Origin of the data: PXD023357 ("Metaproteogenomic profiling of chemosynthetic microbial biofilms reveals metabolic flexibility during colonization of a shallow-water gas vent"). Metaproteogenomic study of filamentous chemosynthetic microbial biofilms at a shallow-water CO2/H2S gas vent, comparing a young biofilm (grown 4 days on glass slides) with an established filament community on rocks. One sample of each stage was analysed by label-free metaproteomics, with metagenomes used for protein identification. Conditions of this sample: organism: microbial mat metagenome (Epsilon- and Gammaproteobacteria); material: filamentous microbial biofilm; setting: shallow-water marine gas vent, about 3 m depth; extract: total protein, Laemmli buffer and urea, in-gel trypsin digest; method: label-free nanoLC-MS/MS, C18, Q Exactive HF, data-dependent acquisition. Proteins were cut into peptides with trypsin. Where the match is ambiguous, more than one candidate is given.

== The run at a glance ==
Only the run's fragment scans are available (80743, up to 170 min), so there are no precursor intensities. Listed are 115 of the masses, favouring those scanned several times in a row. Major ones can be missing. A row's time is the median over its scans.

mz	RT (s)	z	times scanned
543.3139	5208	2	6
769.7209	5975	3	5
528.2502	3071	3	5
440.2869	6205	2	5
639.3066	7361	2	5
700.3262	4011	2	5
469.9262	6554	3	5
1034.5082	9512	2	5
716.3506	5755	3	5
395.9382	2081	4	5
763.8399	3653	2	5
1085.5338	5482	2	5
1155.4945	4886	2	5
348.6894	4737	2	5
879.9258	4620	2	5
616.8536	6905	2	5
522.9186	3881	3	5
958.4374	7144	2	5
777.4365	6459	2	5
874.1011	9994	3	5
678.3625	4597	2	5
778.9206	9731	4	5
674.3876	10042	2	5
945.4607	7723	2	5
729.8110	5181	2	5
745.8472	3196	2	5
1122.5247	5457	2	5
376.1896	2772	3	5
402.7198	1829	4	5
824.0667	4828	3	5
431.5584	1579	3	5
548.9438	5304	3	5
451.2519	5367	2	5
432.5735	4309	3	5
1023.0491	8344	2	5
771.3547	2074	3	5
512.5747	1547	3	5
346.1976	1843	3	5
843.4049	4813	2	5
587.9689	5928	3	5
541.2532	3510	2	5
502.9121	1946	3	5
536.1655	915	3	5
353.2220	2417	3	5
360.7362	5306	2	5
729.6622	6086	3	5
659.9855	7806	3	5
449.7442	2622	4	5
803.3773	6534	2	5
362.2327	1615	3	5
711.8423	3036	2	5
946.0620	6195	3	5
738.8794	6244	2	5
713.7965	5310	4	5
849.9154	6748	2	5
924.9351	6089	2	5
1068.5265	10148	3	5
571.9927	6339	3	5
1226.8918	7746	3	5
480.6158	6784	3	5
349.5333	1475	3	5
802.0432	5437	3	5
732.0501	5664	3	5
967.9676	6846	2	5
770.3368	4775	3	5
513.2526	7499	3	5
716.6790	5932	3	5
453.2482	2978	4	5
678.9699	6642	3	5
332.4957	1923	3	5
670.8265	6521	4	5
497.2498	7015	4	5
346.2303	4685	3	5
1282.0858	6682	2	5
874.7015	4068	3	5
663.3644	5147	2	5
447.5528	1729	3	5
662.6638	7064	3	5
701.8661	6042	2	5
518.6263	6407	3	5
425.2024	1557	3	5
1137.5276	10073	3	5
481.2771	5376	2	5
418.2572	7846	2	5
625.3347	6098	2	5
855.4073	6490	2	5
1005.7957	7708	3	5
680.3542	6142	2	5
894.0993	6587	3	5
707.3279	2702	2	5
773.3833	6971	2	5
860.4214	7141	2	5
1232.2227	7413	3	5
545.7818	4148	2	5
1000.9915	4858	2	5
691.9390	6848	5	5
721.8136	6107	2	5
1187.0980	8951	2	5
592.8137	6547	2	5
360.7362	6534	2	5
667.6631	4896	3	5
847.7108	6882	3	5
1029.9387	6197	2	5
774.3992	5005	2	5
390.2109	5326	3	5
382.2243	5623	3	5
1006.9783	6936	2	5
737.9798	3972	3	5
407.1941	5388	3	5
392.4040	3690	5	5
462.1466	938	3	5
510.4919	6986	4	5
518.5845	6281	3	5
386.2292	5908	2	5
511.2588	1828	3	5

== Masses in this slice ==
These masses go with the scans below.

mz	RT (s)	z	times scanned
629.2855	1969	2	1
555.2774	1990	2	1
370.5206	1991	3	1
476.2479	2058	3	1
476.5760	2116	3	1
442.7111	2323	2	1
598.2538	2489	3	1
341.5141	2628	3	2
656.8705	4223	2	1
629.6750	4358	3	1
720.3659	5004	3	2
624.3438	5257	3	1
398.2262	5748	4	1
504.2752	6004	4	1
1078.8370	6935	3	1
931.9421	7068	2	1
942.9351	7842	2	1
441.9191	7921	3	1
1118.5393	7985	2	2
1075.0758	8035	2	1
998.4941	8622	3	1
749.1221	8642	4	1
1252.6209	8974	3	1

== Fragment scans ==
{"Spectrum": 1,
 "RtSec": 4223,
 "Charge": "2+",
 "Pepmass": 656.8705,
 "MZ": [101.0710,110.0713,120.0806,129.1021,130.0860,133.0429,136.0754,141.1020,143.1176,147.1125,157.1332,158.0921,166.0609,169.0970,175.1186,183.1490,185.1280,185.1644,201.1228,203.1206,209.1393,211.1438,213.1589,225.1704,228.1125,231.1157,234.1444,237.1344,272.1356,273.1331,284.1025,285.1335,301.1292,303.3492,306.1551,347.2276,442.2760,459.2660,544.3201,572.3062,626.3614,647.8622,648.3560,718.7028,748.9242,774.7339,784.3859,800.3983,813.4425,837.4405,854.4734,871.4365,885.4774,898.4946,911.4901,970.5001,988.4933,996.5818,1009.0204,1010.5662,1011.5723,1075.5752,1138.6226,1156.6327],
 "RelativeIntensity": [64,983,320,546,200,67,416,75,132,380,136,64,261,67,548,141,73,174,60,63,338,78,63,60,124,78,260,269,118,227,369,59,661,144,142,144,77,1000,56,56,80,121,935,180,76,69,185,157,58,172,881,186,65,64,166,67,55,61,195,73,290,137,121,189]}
What each peak is: y1-NH3 = 158.0921; y1 = 175.1186; y2-NH3 = 272.1356; y4 = 459.2660; b5 = 626.3614; precursor-H2O²⁺ = 647.8622; precursor-NH3²⁺ = 648.3560; b7-NH3 = 837.4405; b7 = 854.4734; b8 = 911.4901; b10 = 1138.6226; y10 = 1156.6327
Peptide: RIINEIDGINR (confidence 0.95)

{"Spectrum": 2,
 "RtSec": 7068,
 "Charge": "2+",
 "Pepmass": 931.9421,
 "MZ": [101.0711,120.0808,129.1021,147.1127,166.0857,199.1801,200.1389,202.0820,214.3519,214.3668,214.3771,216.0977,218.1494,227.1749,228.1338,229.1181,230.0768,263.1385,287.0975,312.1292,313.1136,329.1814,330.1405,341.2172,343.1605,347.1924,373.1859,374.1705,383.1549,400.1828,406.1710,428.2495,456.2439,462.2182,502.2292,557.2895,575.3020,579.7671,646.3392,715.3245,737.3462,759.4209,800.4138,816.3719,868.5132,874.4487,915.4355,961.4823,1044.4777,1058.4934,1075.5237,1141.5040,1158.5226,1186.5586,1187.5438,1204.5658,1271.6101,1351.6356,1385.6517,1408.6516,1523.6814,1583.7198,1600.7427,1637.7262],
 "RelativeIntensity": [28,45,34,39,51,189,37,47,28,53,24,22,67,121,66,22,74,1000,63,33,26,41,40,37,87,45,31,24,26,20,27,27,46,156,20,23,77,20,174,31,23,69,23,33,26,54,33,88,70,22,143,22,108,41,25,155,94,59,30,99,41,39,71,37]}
What each peak is: imm(Q) = 101.0711; imm(F) = 120.0808; y1 = 166.0857; a3 = 200.1389; int(NS) = 202.0820; int(SQ) = 216.0977; b3 = 228.1338; int(LD) = 229.1181; y2 = 263.1385; int(NSQ-H2O) = 312.1292; int(NSQ) = 330.1405; b4 = 343.1605; y3-H2O = 373.1859; y3-NH3 = 374.1705; a5 = 428.2495; b5 = 456.2439; b6 = 557.2895; b11²⁺ = 579.7671; b8 = 800.4138; b9 = 915.4355; b10 = 1044.4777; b11-NH3 = 1141.5040; b11 = 1158.5226; b12 = 1271.6101; b13 = 1385.6517; b15-NH3 = 1583.7198; b15 = 1600.7427
Peptide: GGLDLTKDDENINSQPF (confidence 0.99)

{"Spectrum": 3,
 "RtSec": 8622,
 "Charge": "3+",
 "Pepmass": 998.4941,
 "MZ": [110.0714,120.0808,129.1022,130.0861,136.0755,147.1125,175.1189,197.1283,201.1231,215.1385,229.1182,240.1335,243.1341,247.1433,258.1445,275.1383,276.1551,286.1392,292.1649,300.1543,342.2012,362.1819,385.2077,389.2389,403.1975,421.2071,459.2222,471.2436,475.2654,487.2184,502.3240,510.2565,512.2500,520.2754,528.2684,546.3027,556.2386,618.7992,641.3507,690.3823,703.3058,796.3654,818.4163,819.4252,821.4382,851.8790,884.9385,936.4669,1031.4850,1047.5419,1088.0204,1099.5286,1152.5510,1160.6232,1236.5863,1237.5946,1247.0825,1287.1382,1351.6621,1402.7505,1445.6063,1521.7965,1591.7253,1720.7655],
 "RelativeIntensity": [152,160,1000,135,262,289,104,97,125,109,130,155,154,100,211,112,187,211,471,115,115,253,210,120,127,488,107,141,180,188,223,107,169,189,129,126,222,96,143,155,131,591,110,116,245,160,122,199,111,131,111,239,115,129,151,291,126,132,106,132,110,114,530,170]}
What each peak is: none made
Peptide: none found

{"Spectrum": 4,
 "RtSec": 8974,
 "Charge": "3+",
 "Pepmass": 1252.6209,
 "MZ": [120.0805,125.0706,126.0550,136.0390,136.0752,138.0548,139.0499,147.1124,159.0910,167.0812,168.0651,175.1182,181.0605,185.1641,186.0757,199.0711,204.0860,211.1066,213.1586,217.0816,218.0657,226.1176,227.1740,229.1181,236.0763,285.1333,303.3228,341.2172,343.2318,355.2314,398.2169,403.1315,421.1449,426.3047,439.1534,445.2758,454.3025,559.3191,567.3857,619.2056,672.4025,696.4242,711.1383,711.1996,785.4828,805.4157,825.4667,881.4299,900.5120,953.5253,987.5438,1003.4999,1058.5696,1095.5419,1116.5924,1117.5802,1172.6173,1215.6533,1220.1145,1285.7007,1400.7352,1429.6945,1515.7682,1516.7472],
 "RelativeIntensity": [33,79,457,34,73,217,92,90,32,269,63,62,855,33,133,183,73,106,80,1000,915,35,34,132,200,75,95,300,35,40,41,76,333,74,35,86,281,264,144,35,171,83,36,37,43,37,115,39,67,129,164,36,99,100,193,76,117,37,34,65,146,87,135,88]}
What each peak is: imm(Y) = 136.0752; a2 = 185.1641; b2 = 213.1586; b3 = 341.2172; a4 = 426.3047; b4 = 454.3025; b5 = 567.3857; b6 = 696.4242; b7 = 825.4667; b8 = 953.5253; b9 = 1116.5924; b10 = 1215.6533
Peptide: IVQLIEEQYVDDINASDIINNALKGMLSNLDAHS (confidence 0.90)

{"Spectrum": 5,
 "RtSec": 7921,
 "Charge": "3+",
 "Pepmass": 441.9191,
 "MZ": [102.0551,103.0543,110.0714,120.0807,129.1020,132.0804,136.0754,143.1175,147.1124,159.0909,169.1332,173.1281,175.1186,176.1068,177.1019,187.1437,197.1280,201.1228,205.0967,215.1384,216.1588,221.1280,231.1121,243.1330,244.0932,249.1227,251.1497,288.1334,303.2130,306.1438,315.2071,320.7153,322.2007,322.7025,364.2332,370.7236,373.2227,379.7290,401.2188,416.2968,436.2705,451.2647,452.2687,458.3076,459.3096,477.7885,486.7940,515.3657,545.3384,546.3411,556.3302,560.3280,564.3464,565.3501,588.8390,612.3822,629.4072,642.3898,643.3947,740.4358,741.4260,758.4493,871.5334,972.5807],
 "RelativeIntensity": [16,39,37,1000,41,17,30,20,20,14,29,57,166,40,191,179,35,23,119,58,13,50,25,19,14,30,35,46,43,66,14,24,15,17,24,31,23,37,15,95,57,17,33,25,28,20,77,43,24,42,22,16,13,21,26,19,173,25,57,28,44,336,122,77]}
What each peak is: none made
Peptide: unknown

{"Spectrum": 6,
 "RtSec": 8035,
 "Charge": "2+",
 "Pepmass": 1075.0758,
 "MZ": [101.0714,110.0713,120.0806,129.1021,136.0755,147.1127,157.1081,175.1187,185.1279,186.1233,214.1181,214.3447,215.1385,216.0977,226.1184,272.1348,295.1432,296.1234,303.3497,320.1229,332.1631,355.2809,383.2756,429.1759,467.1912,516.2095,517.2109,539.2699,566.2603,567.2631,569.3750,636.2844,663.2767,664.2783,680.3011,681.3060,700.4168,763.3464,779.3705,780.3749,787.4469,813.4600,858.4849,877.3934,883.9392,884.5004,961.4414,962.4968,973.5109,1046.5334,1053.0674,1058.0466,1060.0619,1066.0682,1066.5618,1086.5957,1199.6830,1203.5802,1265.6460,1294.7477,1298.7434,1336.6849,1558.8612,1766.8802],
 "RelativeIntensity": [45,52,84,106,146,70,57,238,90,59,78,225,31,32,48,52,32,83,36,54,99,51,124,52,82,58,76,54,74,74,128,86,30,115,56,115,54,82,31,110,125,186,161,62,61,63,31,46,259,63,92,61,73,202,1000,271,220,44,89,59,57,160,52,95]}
What each peak is: imm(Q) = 101.0714; imm(F) = 120.0806; imm(Y) = 136.0755; y1-H2O = 157.1081; y1 = 175.1187; y2-NH3 = 272.1348; a3 = 355.2809; b3 = 383.2756; b7 = 813.4600; y16²⁺ = 883.9392; b8 = 884.5004; precursor-H2O²⁺ = 1066.0682; precursor-NH3²⁺ = 1066.5618; y11 = 1265.6460; b12 = 1294.7477; y12 = 1336.6849; b14 = 1558.8612; y16 = 1766.8802
Peptide: RLIPGFEAPSILTYSSQNR (confidence 0.90)

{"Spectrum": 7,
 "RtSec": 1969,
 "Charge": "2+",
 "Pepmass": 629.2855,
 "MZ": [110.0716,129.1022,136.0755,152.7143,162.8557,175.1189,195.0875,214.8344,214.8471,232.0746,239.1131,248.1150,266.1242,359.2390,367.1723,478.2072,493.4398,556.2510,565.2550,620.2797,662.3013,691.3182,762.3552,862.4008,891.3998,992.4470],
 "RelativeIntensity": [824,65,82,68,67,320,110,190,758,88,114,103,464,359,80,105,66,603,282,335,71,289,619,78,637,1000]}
What each peak is: imm(H) = 110.0716; y1 = 175.1189; int(GH) = 195.0875; int(HT) = 239.1131; b3-H2O = 248.1150; b3 = 266.1242; y3 = 359.2390; b4 = 367.1723; b5-H2O = 478.2072; y10-H2O²⁺ = 556.2510; y10²⁺ = 565.2550; precursor-H2O²⁺ = 620.2797; y6 = 691.3182; y7 = 762.3552; y8 = 891.3998; y9 = 992.4470
Peptide: AGHTEAGC(cam)DLAR (confidence 0.99)

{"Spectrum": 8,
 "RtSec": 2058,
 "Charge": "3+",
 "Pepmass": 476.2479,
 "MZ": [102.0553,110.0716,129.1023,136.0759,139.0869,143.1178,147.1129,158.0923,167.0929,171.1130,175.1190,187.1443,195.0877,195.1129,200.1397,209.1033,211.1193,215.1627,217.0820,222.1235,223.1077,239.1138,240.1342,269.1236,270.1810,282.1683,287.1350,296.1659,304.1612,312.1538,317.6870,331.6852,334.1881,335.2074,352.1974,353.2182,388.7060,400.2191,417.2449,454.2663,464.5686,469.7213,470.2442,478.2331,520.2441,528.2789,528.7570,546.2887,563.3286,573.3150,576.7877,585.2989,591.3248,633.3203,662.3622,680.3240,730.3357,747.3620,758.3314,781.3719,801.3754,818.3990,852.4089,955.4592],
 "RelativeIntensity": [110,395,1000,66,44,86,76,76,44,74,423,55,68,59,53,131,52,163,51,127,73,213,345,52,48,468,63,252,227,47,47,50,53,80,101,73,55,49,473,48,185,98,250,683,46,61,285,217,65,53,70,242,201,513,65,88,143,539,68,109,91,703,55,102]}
What each peak is: a1 = 102.0553; imm(H) = 110.0716; y1-NH3 = 158.0923; y1 = 175.1190; int(HA) = 209.1033; int(TH-CO) = 211.1193; int(SE) = 217.0820; int(TH) = 239.1138; b2-H2O = 240.1342; y2-NH3 = 287.1350; b5-H2O²⁺ = 296.1659; y2 = 304.1612; b6-H2O²⁺ = 331.6852; int(LTH-H2O) = 334.1881; int(LTH) = 352.1974; b3-H2O = 353.2182; b7-H2O²⁺ = 388.7060; y3-NH3 = 400.2191; y3 = 417.2449; b4-H2O = 454.2663; y8-NH3²⁺ = 469.7213; precursor-H2O³⁺ = 470.2442; y8²⁺ = 478.2331; y9-NH3²⁺ = 520.2441; y4-H2O = 528.2789; y9²⁺ = 528.7570; y4 = 546.2887; y10-NH3²⁺ = 576.7877; y10²⁺ = 585.2989; b5-H2O = 591.3248; y5 = 633.3203; b6-H2O = 662.3622; y6-NH3 = 730.3357; y6 = 747.3620; y7-NH3 = 801.3754; y7 = 818.3990; y8 = 955.4592
Peptide: EKLTHANSEIER (confidence 0.99)

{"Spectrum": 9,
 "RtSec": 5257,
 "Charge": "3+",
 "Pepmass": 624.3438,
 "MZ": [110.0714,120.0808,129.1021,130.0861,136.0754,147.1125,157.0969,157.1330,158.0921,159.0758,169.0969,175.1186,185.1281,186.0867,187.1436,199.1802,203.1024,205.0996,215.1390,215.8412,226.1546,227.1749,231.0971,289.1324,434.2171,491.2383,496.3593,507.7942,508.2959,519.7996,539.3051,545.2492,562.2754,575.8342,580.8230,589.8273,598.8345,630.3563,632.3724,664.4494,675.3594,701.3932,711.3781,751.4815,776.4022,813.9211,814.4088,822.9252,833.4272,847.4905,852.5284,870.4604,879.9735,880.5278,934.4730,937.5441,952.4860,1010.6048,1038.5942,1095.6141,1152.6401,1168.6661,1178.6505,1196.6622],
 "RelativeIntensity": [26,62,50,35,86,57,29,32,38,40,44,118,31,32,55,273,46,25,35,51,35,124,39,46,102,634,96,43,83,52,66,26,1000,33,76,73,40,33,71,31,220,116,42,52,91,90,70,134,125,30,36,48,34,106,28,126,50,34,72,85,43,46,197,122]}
What each peak is: int(IA-CO) = 157.1330; y1-NH3 = 158.0921; int(AS) = 159.0758; int(PA) = 169.0969; y1 = 175.1186; int(IA) = 185.1281; int(AGG) = 186.0867; int(TI-CO) = 187.1436; a2 = 199.1802; int(TI) = 215.1390; b2 = 227.1749; y2-NH3 = 289.1324; y4 = 434.2171; y5 = 491.2383; b4 = 496.3593; b10²⁺ = 519.7996; b11-H2O²⁺ = 539.3051; y6-NH3 = 545.2492; y6 = 562.2754; b12-H2O²⁺ = 589.8273; b12²⁺ = 598.8345; b6 = 664.4494; y7 = 675.3594; b7 = 751.4815; y8 = 776.4022; y17-H2O²⁺ = 813.9211; y17-NH3²⁺ = 814.4088; y17²⁺ = 822.9252; y9 = 833.4272; a8 = 852.5284; y18-H2O²⁺ = 870.4604; b8 = 880.5278; y10 = 934.4730; b9 = 937.5441; b10 = 1038.5942; b11 = 1095.6141; a12 = 1168.6661; b12-H2O = 1178.6505; b12 = 1196.6622
Peptide: IILRPASEGTGTIAGGAMR (confidence 0.99)

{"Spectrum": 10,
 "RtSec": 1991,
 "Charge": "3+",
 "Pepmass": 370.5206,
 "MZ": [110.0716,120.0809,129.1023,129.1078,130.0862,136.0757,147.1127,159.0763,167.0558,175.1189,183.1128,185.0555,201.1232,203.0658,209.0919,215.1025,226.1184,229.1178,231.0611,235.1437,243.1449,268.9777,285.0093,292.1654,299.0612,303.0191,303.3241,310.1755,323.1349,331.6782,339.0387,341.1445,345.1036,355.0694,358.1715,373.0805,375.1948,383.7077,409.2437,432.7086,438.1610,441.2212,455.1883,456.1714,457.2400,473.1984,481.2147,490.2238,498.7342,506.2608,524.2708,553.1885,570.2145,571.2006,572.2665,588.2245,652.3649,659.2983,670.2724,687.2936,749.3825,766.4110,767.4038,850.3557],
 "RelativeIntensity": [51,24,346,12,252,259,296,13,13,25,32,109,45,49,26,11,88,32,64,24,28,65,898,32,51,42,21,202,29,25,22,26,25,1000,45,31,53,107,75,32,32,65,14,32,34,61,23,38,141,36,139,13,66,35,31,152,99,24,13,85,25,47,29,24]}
What each peak is: y1-H2O = 129.1023; y1-NH3 = 130.0862; imm(Y) = 136.0757; y1 = 147.1127; a2 = 201.1232; b2 = 229.1178; y2-H2O = 292.1654; y2 = 310.1755; int(DDN) = 345.1036; int(DNK) = 358.1715; y6-NH3²⁺ = 375.1948; y6²⁺ = 383.7077; y3 = 409.2437; y7-NH3²⁺ = 432.7086; y7²⁺ = 441.2212; int(NKDV) = 457.2400; int(DDNK) = 473.1984; y8-NH3²⁺ = 490.2238; y8²⁺ = 498.7342; y4-H2O = 506.2608; y4 = 524.2708; y5 = 652.3649; y6-NH3 = 749.3825; y6 = 766.4110
Peptide: IDDNKDVYK (confidence 0.99)

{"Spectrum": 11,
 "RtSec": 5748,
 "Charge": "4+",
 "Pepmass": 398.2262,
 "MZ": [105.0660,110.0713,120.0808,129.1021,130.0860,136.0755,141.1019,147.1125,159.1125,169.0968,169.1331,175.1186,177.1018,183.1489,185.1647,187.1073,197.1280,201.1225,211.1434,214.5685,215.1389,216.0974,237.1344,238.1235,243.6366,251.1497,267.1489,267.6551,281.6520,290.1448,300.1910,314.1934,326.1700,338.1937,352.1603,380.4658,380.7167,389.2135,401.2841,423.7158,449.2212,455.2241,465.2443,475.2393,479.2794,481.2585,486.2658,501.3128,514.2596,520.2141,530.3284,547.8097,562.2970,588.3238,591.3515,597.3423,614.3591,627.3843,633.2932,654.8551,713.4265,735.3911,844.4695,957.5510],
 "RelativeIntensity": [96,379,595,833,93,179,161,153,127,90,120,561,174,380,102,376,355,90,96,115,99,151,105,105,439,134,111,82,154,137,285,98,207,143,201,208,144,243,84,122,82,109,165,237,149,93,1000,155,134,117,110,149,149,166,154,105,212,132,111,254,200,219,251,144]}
What each peak is: imm(H) = 110.0713; a2 = 141.1019; b2 = 169.0968; y1 = 175.1186; y4²⁺ = 243.6366; y2 = 290.1448; int(PID) = 326.1700; int(DVH) = 352.1603; y13⁴⁺ = 380.4658; y13⁴⁺ M+1 = 380.7167; y3 = 389.2135; int(IDVH) = 465.2443; y8²⁺ = 479.2794; int(VHLM) = 481.2585; y4 = 486.2658; y9²⁺ = 547.8097; int(PIDVH) = 562.2970; y10²⁺ = 597.3423; y5 = 614.3591; y11²⁺ = 654.8551; y6 = 713.4265; y7 = 844.4695; y8 = 957.5510
Peptide: APIDVHLMVKPVDR (confidence 0.99)

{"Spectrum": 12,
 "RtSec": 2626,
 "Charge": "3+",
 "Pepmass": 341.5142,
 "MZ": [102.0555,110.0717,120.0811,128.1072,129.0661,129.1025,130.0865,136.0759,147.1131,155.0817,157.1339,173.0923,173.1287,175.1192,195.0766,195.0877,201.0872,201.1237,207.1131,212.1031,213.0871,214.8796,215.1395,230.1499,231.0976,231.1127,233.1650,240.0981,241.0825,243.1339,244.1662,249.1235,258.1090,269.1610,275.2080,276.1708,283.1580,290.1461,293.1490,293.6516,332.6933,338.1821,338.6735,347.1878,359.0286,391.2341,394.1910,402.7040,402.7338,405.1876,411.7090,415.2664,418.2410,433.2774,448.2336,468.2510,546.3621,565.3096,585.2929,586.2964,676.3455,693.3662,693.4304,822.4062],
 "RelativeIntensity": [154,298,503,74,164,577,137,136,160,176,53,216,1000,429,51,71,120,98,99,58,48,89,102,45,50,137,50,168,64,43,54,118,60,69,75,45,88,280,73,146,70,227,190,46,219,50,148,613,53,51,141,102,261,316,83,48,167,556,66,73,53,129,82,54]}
What each peak is: imm(E) = 102.0555; imm(F) = 120.0811; a2 = 173.1287; y1 = 175.1192; b2 = 201.1237; int(LE-CO) = 215.1395; int(EQ-H2O) = 240.0981; int(LE) = 243.1339; int(EQ) = 258.1090; int(FK) = 276.1708; y4²⁺ = 283.1580; y2 = 290.1461; y5-H2O²⁺ = 338.1821; y5-NH3²⁺ = 338.6735; y5²⁺ = 347.1878; y6-H2O²⁺ = 402.7040; y6²⁺ = 411.7090; y3 = 418.2410; y7²⁺ = 468.2510; y4 = 565.3096; y5-NH3 = 676.3455; y5 = 693.3662; y6 = 822.4062
Peptide: SLEQFKDR (confidence 0.99)

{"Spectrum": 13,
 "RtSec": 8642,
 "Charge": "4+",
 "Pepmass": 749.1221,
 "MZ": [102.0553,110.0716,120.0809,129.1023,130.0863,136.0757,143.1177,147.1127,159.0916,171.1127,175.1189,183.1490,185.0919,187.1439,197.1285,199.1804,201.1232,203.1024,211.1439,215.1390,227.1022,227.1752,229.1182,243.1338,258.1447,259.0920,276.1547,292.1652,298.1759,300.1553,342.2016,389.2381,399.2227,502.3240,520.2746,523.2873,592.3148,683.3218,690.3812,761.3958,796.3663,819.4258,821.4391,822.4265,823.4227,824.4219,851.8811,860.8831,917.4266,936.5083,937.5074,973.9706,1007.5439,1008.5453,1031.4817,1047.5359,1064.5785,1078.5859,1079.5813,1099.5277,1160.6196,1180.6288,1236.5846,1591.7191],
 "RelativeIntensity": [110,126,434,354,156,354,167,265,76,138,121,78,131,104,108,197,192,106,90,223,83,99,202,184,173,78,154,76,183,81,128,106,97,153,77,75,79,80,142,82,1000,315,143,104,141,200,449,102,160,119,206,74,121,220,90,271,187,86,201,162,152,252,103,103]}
What each peak is: none made
Peptide: unknown

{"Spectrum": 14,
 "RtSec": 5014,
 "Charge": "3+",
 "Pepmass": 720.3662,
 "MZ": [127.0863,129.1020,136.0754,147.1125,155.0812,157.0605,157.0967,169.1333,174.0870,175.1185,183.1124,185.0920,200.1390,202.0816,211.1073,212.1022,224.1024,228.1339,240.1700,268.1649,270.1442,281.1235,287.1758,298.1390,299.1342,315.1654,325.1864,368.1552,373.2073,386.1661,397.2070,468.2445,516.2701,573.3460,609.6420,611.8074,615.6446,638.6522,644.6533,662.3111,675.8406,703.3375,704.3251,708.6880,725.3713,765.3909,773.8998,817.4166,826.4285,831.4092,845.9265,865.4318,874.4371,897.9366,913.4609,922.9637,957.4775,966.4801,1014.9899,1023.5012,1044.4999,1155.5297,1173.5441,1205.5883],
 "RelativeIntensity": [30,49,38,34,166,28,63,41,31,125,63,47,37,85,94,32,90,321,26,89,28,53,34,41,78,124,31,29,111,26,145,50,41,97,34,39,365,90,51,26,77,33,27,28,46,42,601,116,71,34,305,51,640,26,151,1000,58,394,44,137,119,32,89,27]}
What each peak is: int(PG-CO) = 127.0863; imm(Y) = 136.0754; int(PG) = 155.0812; int(SP-CO) = 157.0967; int(NS-CO) = 174.0870; y1 = 175.1185; int(SP) = 185.0920; a2 = 200.1390; int(NS) = 202.0816; b2-NH3 = 211.1073; int(PGG) = 212.1022; b2 = 228.1339; int(NSP-H2O) = 281.1235; y4²⁺ = 287.1758; b3-NH3 = 298.1390; int(NSP) = 299.1342; b3 = 315.1654; int(PVQ) = 325.1864; y4 = 573.3460; y10²⁺ = 611.8074; y17³⁺ = 615.6446; y18³⁺ = 644.6533; y11²⁺ = 675.8406; y12²⁺ = 725.3713; y13-NH3²⁺ = 765.3909; y13²⁺ = 773.8998; y14²⁺ = 817.4166; y15²⁺ = 845.9265; y16-H2O²⁺ = 865.4318; y16²⁺ = 874.4371; y17²⁺ = 922.9637; y18-H2O²⁺ = 957.4775; y18²⁺ = 966.4801; y19-NH3²⁺ = 1014.9899; y19²⁺ = 1023.5012; y10-NH3 = 1205.5883
Peptide: INSPGGSPVQSGYINDEIRR (confidence 0.99)

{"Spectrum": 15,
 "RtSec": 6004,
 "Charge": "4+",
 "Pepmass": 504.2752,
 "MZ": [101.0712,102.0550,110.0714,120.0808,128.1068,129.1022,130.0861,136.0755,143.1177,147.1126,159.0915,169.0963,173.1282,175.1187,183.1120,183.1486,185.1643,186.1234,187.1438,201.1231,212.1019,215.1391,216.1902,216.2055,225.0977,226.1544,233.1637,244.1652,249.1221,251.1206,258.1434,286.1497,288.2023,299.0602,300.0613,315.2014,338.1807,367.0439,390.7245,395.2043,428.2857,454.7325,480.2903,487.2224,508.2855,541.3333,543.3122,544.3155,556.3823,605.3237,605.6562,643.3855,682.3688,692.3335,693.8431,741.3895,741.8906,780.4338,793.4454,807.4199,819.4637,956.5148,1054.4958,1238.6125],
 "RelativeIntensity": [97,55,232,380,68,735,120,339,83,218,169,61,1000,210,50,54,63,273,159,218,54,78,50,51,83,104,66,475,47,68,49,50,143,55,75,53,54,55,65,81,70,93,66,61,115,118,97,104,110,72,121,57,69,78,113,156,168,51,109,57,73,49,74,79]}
What each peak is: imm(H) = 110.0714; imm(F) = 120.0808; y1-H2O = 129.1022; y1-NH3 = 130.0861; imm(Y) = 136.0755; y1 = 147.1126; int(AP) = 169.0963; a2 = 173.1282; b2-H2O = 183.1120; int(GK) = 186.1234; b2 = 201.1231; int(PN) = 212.1019; y2-H2O = 226.1544; y2 = 244.1652; y3 = 315.2014; y4 = 428.2857; y5 = 543.3122; y16³⁺ = 605.3237; y16³⁺ M+1 = 605.6562; y13²⁺ = 741.3895; y13²⁺ M+1 = 741.8906; y7 = 819.4637; y8 = 956.5148
Peptide: TVFGKPNTNVHYIDLAPK (confidence 0.99)

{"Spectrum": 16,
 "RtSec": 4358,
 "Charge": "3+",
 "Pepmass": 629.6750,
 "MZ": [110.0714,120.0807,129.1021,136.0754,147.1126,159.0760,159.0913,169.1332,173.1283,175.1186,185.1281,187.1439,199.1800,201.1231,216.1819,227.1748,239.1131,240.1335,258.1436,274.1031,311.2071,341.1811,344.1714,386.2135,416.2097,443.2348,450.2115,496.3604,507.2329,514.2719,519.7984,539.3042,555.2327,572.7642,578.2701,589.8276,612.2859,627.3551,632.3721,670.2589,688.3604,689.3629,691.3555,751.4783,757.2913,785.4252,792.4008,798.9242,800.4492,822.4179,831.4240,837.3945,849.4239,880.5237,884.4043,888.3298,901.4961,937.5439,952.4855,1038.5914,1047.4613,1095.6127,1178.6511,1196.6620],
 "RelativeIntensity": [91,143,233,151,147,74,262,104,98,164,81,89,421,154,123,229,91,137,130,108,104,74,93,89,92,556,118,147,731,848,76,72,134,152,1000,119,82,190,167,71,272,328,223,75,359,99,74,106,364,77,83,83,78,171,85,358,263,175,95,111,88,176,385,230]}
Against scan 9, the neutral mass is about 15.99 Da heavier. The peaks in common include that scan's b7, b8, b9, b10, b10²⁺, b11, b12 and y1. Moved by the same mass: scan 9's y4 to 450.2115, y5 to 507.2329, y6 to 578.2701, y7 to 691.3555, y8 to 792.4008.
What each peak is: int(AS) = 159.0760; y1 = 175.1186; int(IA) = 185.1281; a2 = 199.1800; b2 = 227.1748; int(SEG) = 274.1031; y4-CH4SO = 386.2135; y9-H2O²⁺ = 416.2097; y5-CH4SO = 443.2348; y4 = 450.2115; b4 = 496.3604; y5 = 507.2329; y6-CH4SO = 514.2719; b10²⁺ = 519.7984; b11-H2O²⁺ = 539.3042; y6 = 578.2701; b12-H2O²⁺ = 589.8276; y13²⁺ = 612.2859; y7-CH4SO = 627.3551; y7 = 691.3555; b7 = 751.4783; y9-CH4SO = 785.4252; y8 = 792.4008; y17-NH3²⁺ = 822.4179; y9 = 849.4239; b8 = 880.5237; b9 = 937.5439; b10 = 1038.5914; b11 = 1095.6127; b12-H2O = 1178.6511; b12 = 1196.6620
Peptide: IILRPASEGTGTIAGGAM(ox)R (confidence 0.99)

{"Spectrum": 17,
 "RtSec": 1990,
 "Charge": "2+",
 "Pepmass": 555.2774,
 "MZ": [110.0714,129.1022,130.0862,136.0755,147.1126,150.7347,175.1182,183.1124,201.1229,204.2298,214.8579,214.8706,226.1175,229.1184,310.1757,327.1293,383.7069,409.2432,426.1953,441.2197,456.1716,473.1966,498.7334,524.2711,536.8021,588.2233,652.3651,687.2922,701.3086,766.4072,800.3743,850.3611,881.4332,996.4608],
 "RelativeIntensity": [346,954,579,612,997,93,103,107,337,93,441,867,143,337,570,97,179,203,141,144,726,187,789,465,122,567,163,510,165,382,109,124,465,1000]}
Same neutral mass as scan 10, at another charge and at about the same time. The peaks in common include scan 10's y2, y3, y4, y5, y6, y6²⁺, y7²⁺ and y8²⁺.
What each peak is: y1-H2O = 129.1022; y1-NH3 = 130.0862; imm(Y) = 136.0755; y1 = 147.1126; a2 = 201.1229; b2 = 229.1184; y2 = 310.1757; y6²⁺ = 383.7069; y3 = 409.2432; y7²⁺ = 441.2197; int(DDNK) = 473.1966; y8²⁺ = 498.7334; y4 = 524.2711; y5 = 652.3651; b6 = 701.3086; y6 = 766.4072; b7 = 800.3743; y7 = 881.4332; y8 = 996.4608
Peptide: IDDNKDVYK (confidence 0.99)

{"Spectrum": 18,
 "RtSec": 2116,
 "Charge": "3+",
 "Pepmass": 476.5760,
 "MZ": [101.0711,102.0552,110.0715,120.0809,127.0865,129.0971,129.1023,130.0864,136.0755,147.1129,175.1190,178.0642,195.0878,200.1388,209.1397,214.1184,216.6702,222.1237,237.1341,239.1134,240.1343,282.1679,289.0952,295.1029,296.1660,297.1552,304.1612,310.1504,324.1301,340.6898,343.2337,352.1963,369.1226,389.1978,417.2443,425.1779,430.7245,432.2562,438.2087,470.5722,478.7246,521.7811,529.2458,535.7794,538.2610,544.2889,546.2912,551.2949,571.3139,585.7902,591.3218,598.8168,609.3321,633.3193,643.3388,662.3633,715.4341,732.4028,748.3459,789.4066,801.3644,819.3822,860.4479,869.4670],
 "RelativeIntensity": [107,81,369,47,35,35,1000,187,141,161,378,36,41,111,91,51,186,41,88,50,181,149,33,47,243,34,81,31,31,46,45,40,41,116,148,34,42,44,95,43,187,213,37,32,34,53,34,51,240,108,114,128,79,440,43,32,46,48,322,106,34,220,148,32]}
Compared with scan 8, the neutral mass is about 0.98 Da heavier. Recurring here: scan 8's y1, y2, y3, y4 and y5. Shifted by that mass, divided by the ion's charge: scan 8's y6 to 748.3459, y7 to 819.3822, y8²⁺ to 478.7246, y9²⁺ to 529.2458, y10²⁺ to 585.7902.
What each peak is: a1 = 102.0552; imm(H) = 110.0715; y1 = 175.1190; int(TH) = 239.1134; b2-H2O = 240.1343; b5-H2O²⁺ = 296.1660; y2 = 304.1612; int(THA) = 310.1504; int(HAN(deam)) = 324.1301; b6²⁺ = 340.6898; a3 = 343.2337; int(LTH) = 352.1963; b7-H2O²⁺ = 389.1978; y3 = 417.2443; int(THAN(deam)) = 425.1779; precursor-H2O³⁺ = 470.5722; y8²⁺ = 478.7246; y9²⁺ = 529.2458; y4 = 546.2912; y10²⁺ = 585.7902; b5-H2O = 591.3218; b5 = 609.3321; y5 = 633.3193; b6-H2O = 662.3633; y6 = 748.3459; y7 = 819.3822
Peptide: EKLTHAN(deam)SEIER (confidence 0.99)

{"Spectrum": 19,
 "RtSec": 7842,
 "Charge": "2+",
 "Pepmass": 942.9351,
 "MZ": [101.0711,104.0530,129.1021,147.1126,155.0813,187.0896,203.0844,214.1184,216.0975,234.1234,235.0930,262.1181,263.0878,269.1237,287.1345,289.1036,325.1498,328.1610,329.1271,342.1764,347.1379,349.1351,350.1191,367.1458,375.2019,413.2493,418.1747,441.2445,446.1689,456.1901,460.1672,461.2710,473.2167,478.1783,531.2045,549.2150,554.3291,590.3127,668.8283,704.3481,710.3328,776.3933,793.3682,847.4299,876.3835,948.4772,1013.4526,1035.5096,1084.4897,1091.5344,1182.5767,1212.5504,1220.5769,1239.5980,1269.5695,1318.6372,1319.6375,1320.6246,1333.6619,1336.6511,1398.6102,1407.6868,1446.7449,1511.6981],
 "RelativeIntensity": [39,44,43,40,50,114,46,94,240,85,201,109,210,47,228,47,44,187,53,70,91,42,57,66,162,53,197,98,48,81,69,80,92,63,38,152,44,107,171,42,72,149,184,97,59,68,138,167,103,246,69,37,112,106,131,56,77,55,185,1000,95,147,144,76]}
What each peak is: imm(Q) = 101.0711; imm(M) = 104.0530; y1-H2O = 129.1021; y1 = 147.1126; b3 = 350.1191; b4-H2O = 460.1672; y4 = 461.2710; b4 = 478.1783; b5-H2O = 531.2045; b5 = 549.2150; y5 = 590.3127; y12²⁺ = 668.8283; y13²⁺ = 704.3481; y6 = 776.3933; y7 = 847.4299; y8 = 948.4772; y9 = 1035.5096; y10 = 1182.5767; y11 = 1239.5980; y12-H2O = 1318.6372; y12-H2O M+1 = 1319.6375; y12 = 1336.6511; y13 = 1407.6868
Peptide: M(ox)MAQAPGFSTAWENSLK (confidence 0.55) / MM(ox)AQAPGFSTAWENSLK (confidence 0.45)

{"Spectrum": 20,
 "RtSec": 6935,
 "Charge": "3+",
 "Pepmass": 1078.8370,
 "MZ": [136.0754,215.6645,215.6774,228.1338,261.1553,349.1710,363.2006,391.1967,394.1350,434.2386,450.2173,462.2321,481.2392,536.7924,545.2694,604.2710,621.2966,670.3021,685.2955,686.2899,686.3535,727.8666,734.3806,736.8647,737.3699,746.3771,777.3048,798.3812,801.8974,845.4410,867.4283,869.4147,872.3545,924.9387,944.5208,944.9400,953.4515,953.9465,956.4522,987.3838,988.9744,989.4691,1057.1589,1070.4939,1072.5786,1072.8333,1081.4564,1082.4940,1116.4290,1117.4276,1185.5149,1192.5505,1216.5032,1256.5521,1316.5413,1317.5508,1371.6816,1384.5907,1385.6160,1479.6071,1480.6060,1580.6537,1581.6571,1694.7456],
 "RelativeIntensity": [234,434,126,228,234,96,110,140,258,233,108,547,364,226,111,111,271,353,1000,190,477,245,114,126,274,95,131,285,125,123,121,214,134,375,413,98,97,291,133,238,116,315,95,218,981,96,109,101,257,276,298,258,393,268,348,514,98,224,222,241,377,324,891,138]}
What each peak is: none made
Peptide: not identified

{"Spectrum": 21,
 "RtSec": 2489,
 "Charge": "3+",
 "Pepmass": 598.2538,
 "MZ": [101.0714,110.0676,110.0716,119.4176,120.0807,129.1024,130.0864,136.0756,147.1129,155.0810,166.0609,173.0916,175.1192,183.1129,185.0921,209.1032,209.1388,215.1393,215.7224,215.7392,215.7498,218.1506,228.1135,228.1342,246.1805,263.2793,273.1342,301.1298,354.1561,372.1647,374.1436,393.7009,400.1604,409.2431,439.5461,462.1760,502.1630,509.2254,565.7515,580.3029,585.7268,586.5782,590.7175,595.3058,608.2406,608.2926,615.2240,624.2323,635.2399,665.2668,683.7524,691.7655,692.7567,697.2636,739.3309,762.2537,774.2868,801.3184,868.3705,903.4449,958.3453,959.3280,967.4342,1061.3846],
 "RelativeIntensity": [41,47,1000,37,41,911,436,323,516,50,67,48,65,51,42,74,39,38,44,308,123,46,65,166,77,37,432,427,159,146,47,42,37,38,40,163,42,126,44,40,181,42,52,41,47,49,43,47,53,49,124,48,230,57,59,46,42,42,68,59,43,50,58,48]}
What each peak is: imm(H) = 110.0716; y1-H2O = 129.1024; y1-NH3 = 130.0864; imm(Y) = 136.0756; y1 = 147.1129; int(PG) = 155.0810; int(AH) = 209.1032; y2 = 246.1805; a2 = 273.1342; b2 = 301.1298; b3-H2O = 354.1561; b3 = 372.1647; b6²⁺ = 374.1436; y3 = 409.2431; b4 = 509.2254; b10-H2O²⁺ = 590.7175; y5 = 595.3058; b11²⁺ = 635.2399; b12-H2O²⁺ = 683.7524; b12²⁺ = 692.7567; b13²⁺ = 774.2868; b9 = 1061.3846
Peptide: HYAHTDC(cam)PGHADYVK with a sodium ion in place of a proton (+21.982 Da); the site is not settled (confidence 0.90)

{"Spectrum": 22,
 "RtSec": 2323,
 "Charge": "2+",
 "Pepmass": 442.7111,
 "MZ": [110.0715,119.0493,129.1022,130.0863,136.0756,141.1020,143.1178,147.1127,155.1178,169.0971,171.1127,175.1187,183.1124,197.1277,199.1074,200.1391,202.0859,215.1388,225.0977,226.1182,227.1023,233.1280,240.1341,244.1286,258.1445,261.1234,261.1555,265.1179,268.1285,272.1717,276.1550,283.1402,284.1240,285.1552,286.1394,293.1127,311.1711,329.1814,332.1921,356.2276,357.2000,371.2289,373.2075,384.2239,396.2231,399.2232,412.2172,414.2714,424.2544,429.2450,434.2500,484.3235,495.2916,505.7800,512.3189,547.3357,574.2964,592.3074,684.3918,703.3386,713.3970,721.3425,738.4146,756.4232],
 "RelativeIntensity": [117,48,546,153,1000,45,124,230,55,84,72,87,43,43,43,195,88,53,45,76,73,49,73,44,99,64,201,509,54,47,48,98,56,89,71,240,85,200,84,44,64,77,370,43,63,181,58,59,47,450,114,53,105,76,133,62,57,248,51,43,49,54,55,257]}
What each peak is: y1-H2O = 129.1022; y1-NH3 = 130.0863; imm(Y) = 136.0756; int(PA-CO) = 141.1020; y1 = 147.1127; int(PA) = 169.0971; int(YP-CO) = 233.1280; y2-NH3 = 244.1286; int(YP) = 261.1234; y2 = 261.1555; a2 = 265.1179; int(PAN) = 283.1402; b2 = 293.1127; y3 = 332.1921; y4-NH3 = 412.2172; y4 = 429.2450; y5 = 592.3074; y6-H2O = 703.3386
Peptide: YEYPANK (confidence 0.99)

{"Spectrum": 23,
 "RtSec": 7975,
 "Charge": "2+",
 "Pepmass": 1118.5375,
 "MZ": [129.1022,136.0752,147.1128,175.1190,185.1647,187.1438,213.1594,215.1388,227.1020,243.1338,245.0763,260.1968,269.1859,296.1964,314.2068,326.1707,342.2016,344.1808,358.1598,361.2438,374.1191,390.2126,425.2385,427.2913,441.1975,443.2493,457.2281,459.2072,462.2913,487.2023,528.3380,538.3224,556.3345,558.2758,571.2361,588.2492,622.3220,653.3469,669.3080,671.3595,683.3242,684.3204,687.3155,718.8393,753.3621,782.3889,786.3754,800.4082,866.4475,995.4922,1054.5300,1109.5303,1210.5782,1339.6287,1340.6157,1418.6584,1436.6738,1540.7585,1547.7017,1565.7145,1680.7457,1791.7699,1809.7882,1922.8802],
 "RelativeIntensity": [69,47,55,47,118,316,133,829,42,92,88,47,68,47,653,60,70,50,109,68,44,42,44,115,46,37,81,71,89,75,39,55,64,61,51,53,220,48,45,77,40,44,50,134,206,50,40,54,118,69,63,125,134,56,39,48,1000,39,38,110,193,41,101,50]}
What each peak is: y1-H2O = 129.1022; y1 = 147.1128; int(LV-CO) = 185.1647; a2 = 187.1438; int(LV) = 213.1594; b2 = 215.1388; int(EP) = 227.1020; int(LE) = 243.1338; int(ED) = 245.0763; y2 = 260.1968; b3-H2O = 296.1964; b3 = 314.2068; int(VLE) = 342.2016; int(LED) = 358.1598; y3 = 361.2438; int(EDE) = 374.1191; b4 = 427.2913; int(VLED) = 457.2281; y4 = 462.2913; int(LEDE) = 487.2023; a5 = 528.3380; b5-H2O = 538.3224; b5 = 556.3345; int(PETNE) = 571.2361; y5 = 622.3220; b6-H2O = 653.3469; b6 = 671.3595; int(PETNEL) = 684.3204; y12²⁺ = 718.8393; y6 = 753.3621; b7-H2O = 782.3889; b7 = 800.4082; y7 = 866.4475; y8 = 995.4922; y9 = 1109.5303; y10 = 1210.5782; y11 = 1339.6287; y12-H2O = 1418.6584; y12 = 1436.6738; y13-H2O = 1547.7017; y13 = 1565.7145; y14 = 1680.7457; y15-H2O = 1791.7699; y15 = 1809.7882; y16 = 1922.8802
Peptide: TLVLEDEPETNELMC(cam)TTLK (confidence 0.99)

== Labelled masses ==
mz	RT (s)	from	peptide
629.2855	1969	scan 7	AGHTEAGC(cam)DLAR
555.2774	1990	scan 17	IDDNKDVYK
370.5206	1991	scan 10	IDDNKDVYK
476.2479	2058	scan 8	EKLTHANSEIER
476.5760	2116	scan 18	EKLTHAN(deam)SEIER
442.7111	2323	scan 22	YEYPANK
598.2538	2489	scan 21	HYAHTDC(cam)PGHADYVK, carrying a sodium ion in place of a proton (+21.982 Da) at an undetermined site
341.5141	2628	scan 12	SLEQFKDR
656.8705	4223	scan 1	RIINEIDGINR
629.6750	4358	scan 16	IILRPASEGTGTIAGGAM(ox)R
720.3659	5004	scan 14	INSPGGSPVQSGYINDEIRR
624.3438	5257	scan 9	IILRPASEGTGTIAGGAMR
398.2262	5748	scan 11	APIDVHLMVKPVDR
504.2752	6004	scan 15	TVFGKPNTNVHYIDLAPK
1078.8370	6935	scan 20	unassigned
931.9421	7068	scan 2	GGLDLTKDDENINSQPF
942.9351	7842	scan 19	M(ox)MAQAPGFSTAWENSLK (site uncertain)
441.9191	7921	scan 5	unassigned
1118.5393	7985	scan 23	TLVLEDEPETNELMC(cam)TTLK
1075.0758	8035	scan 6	RLIPGFEAPSILTYSSQNR
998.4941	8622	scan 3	unassigned
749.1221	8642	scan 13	unassigned
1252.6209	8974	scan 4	IVQLIEEQYVDDINASDIINNALKGMLSNLDAHS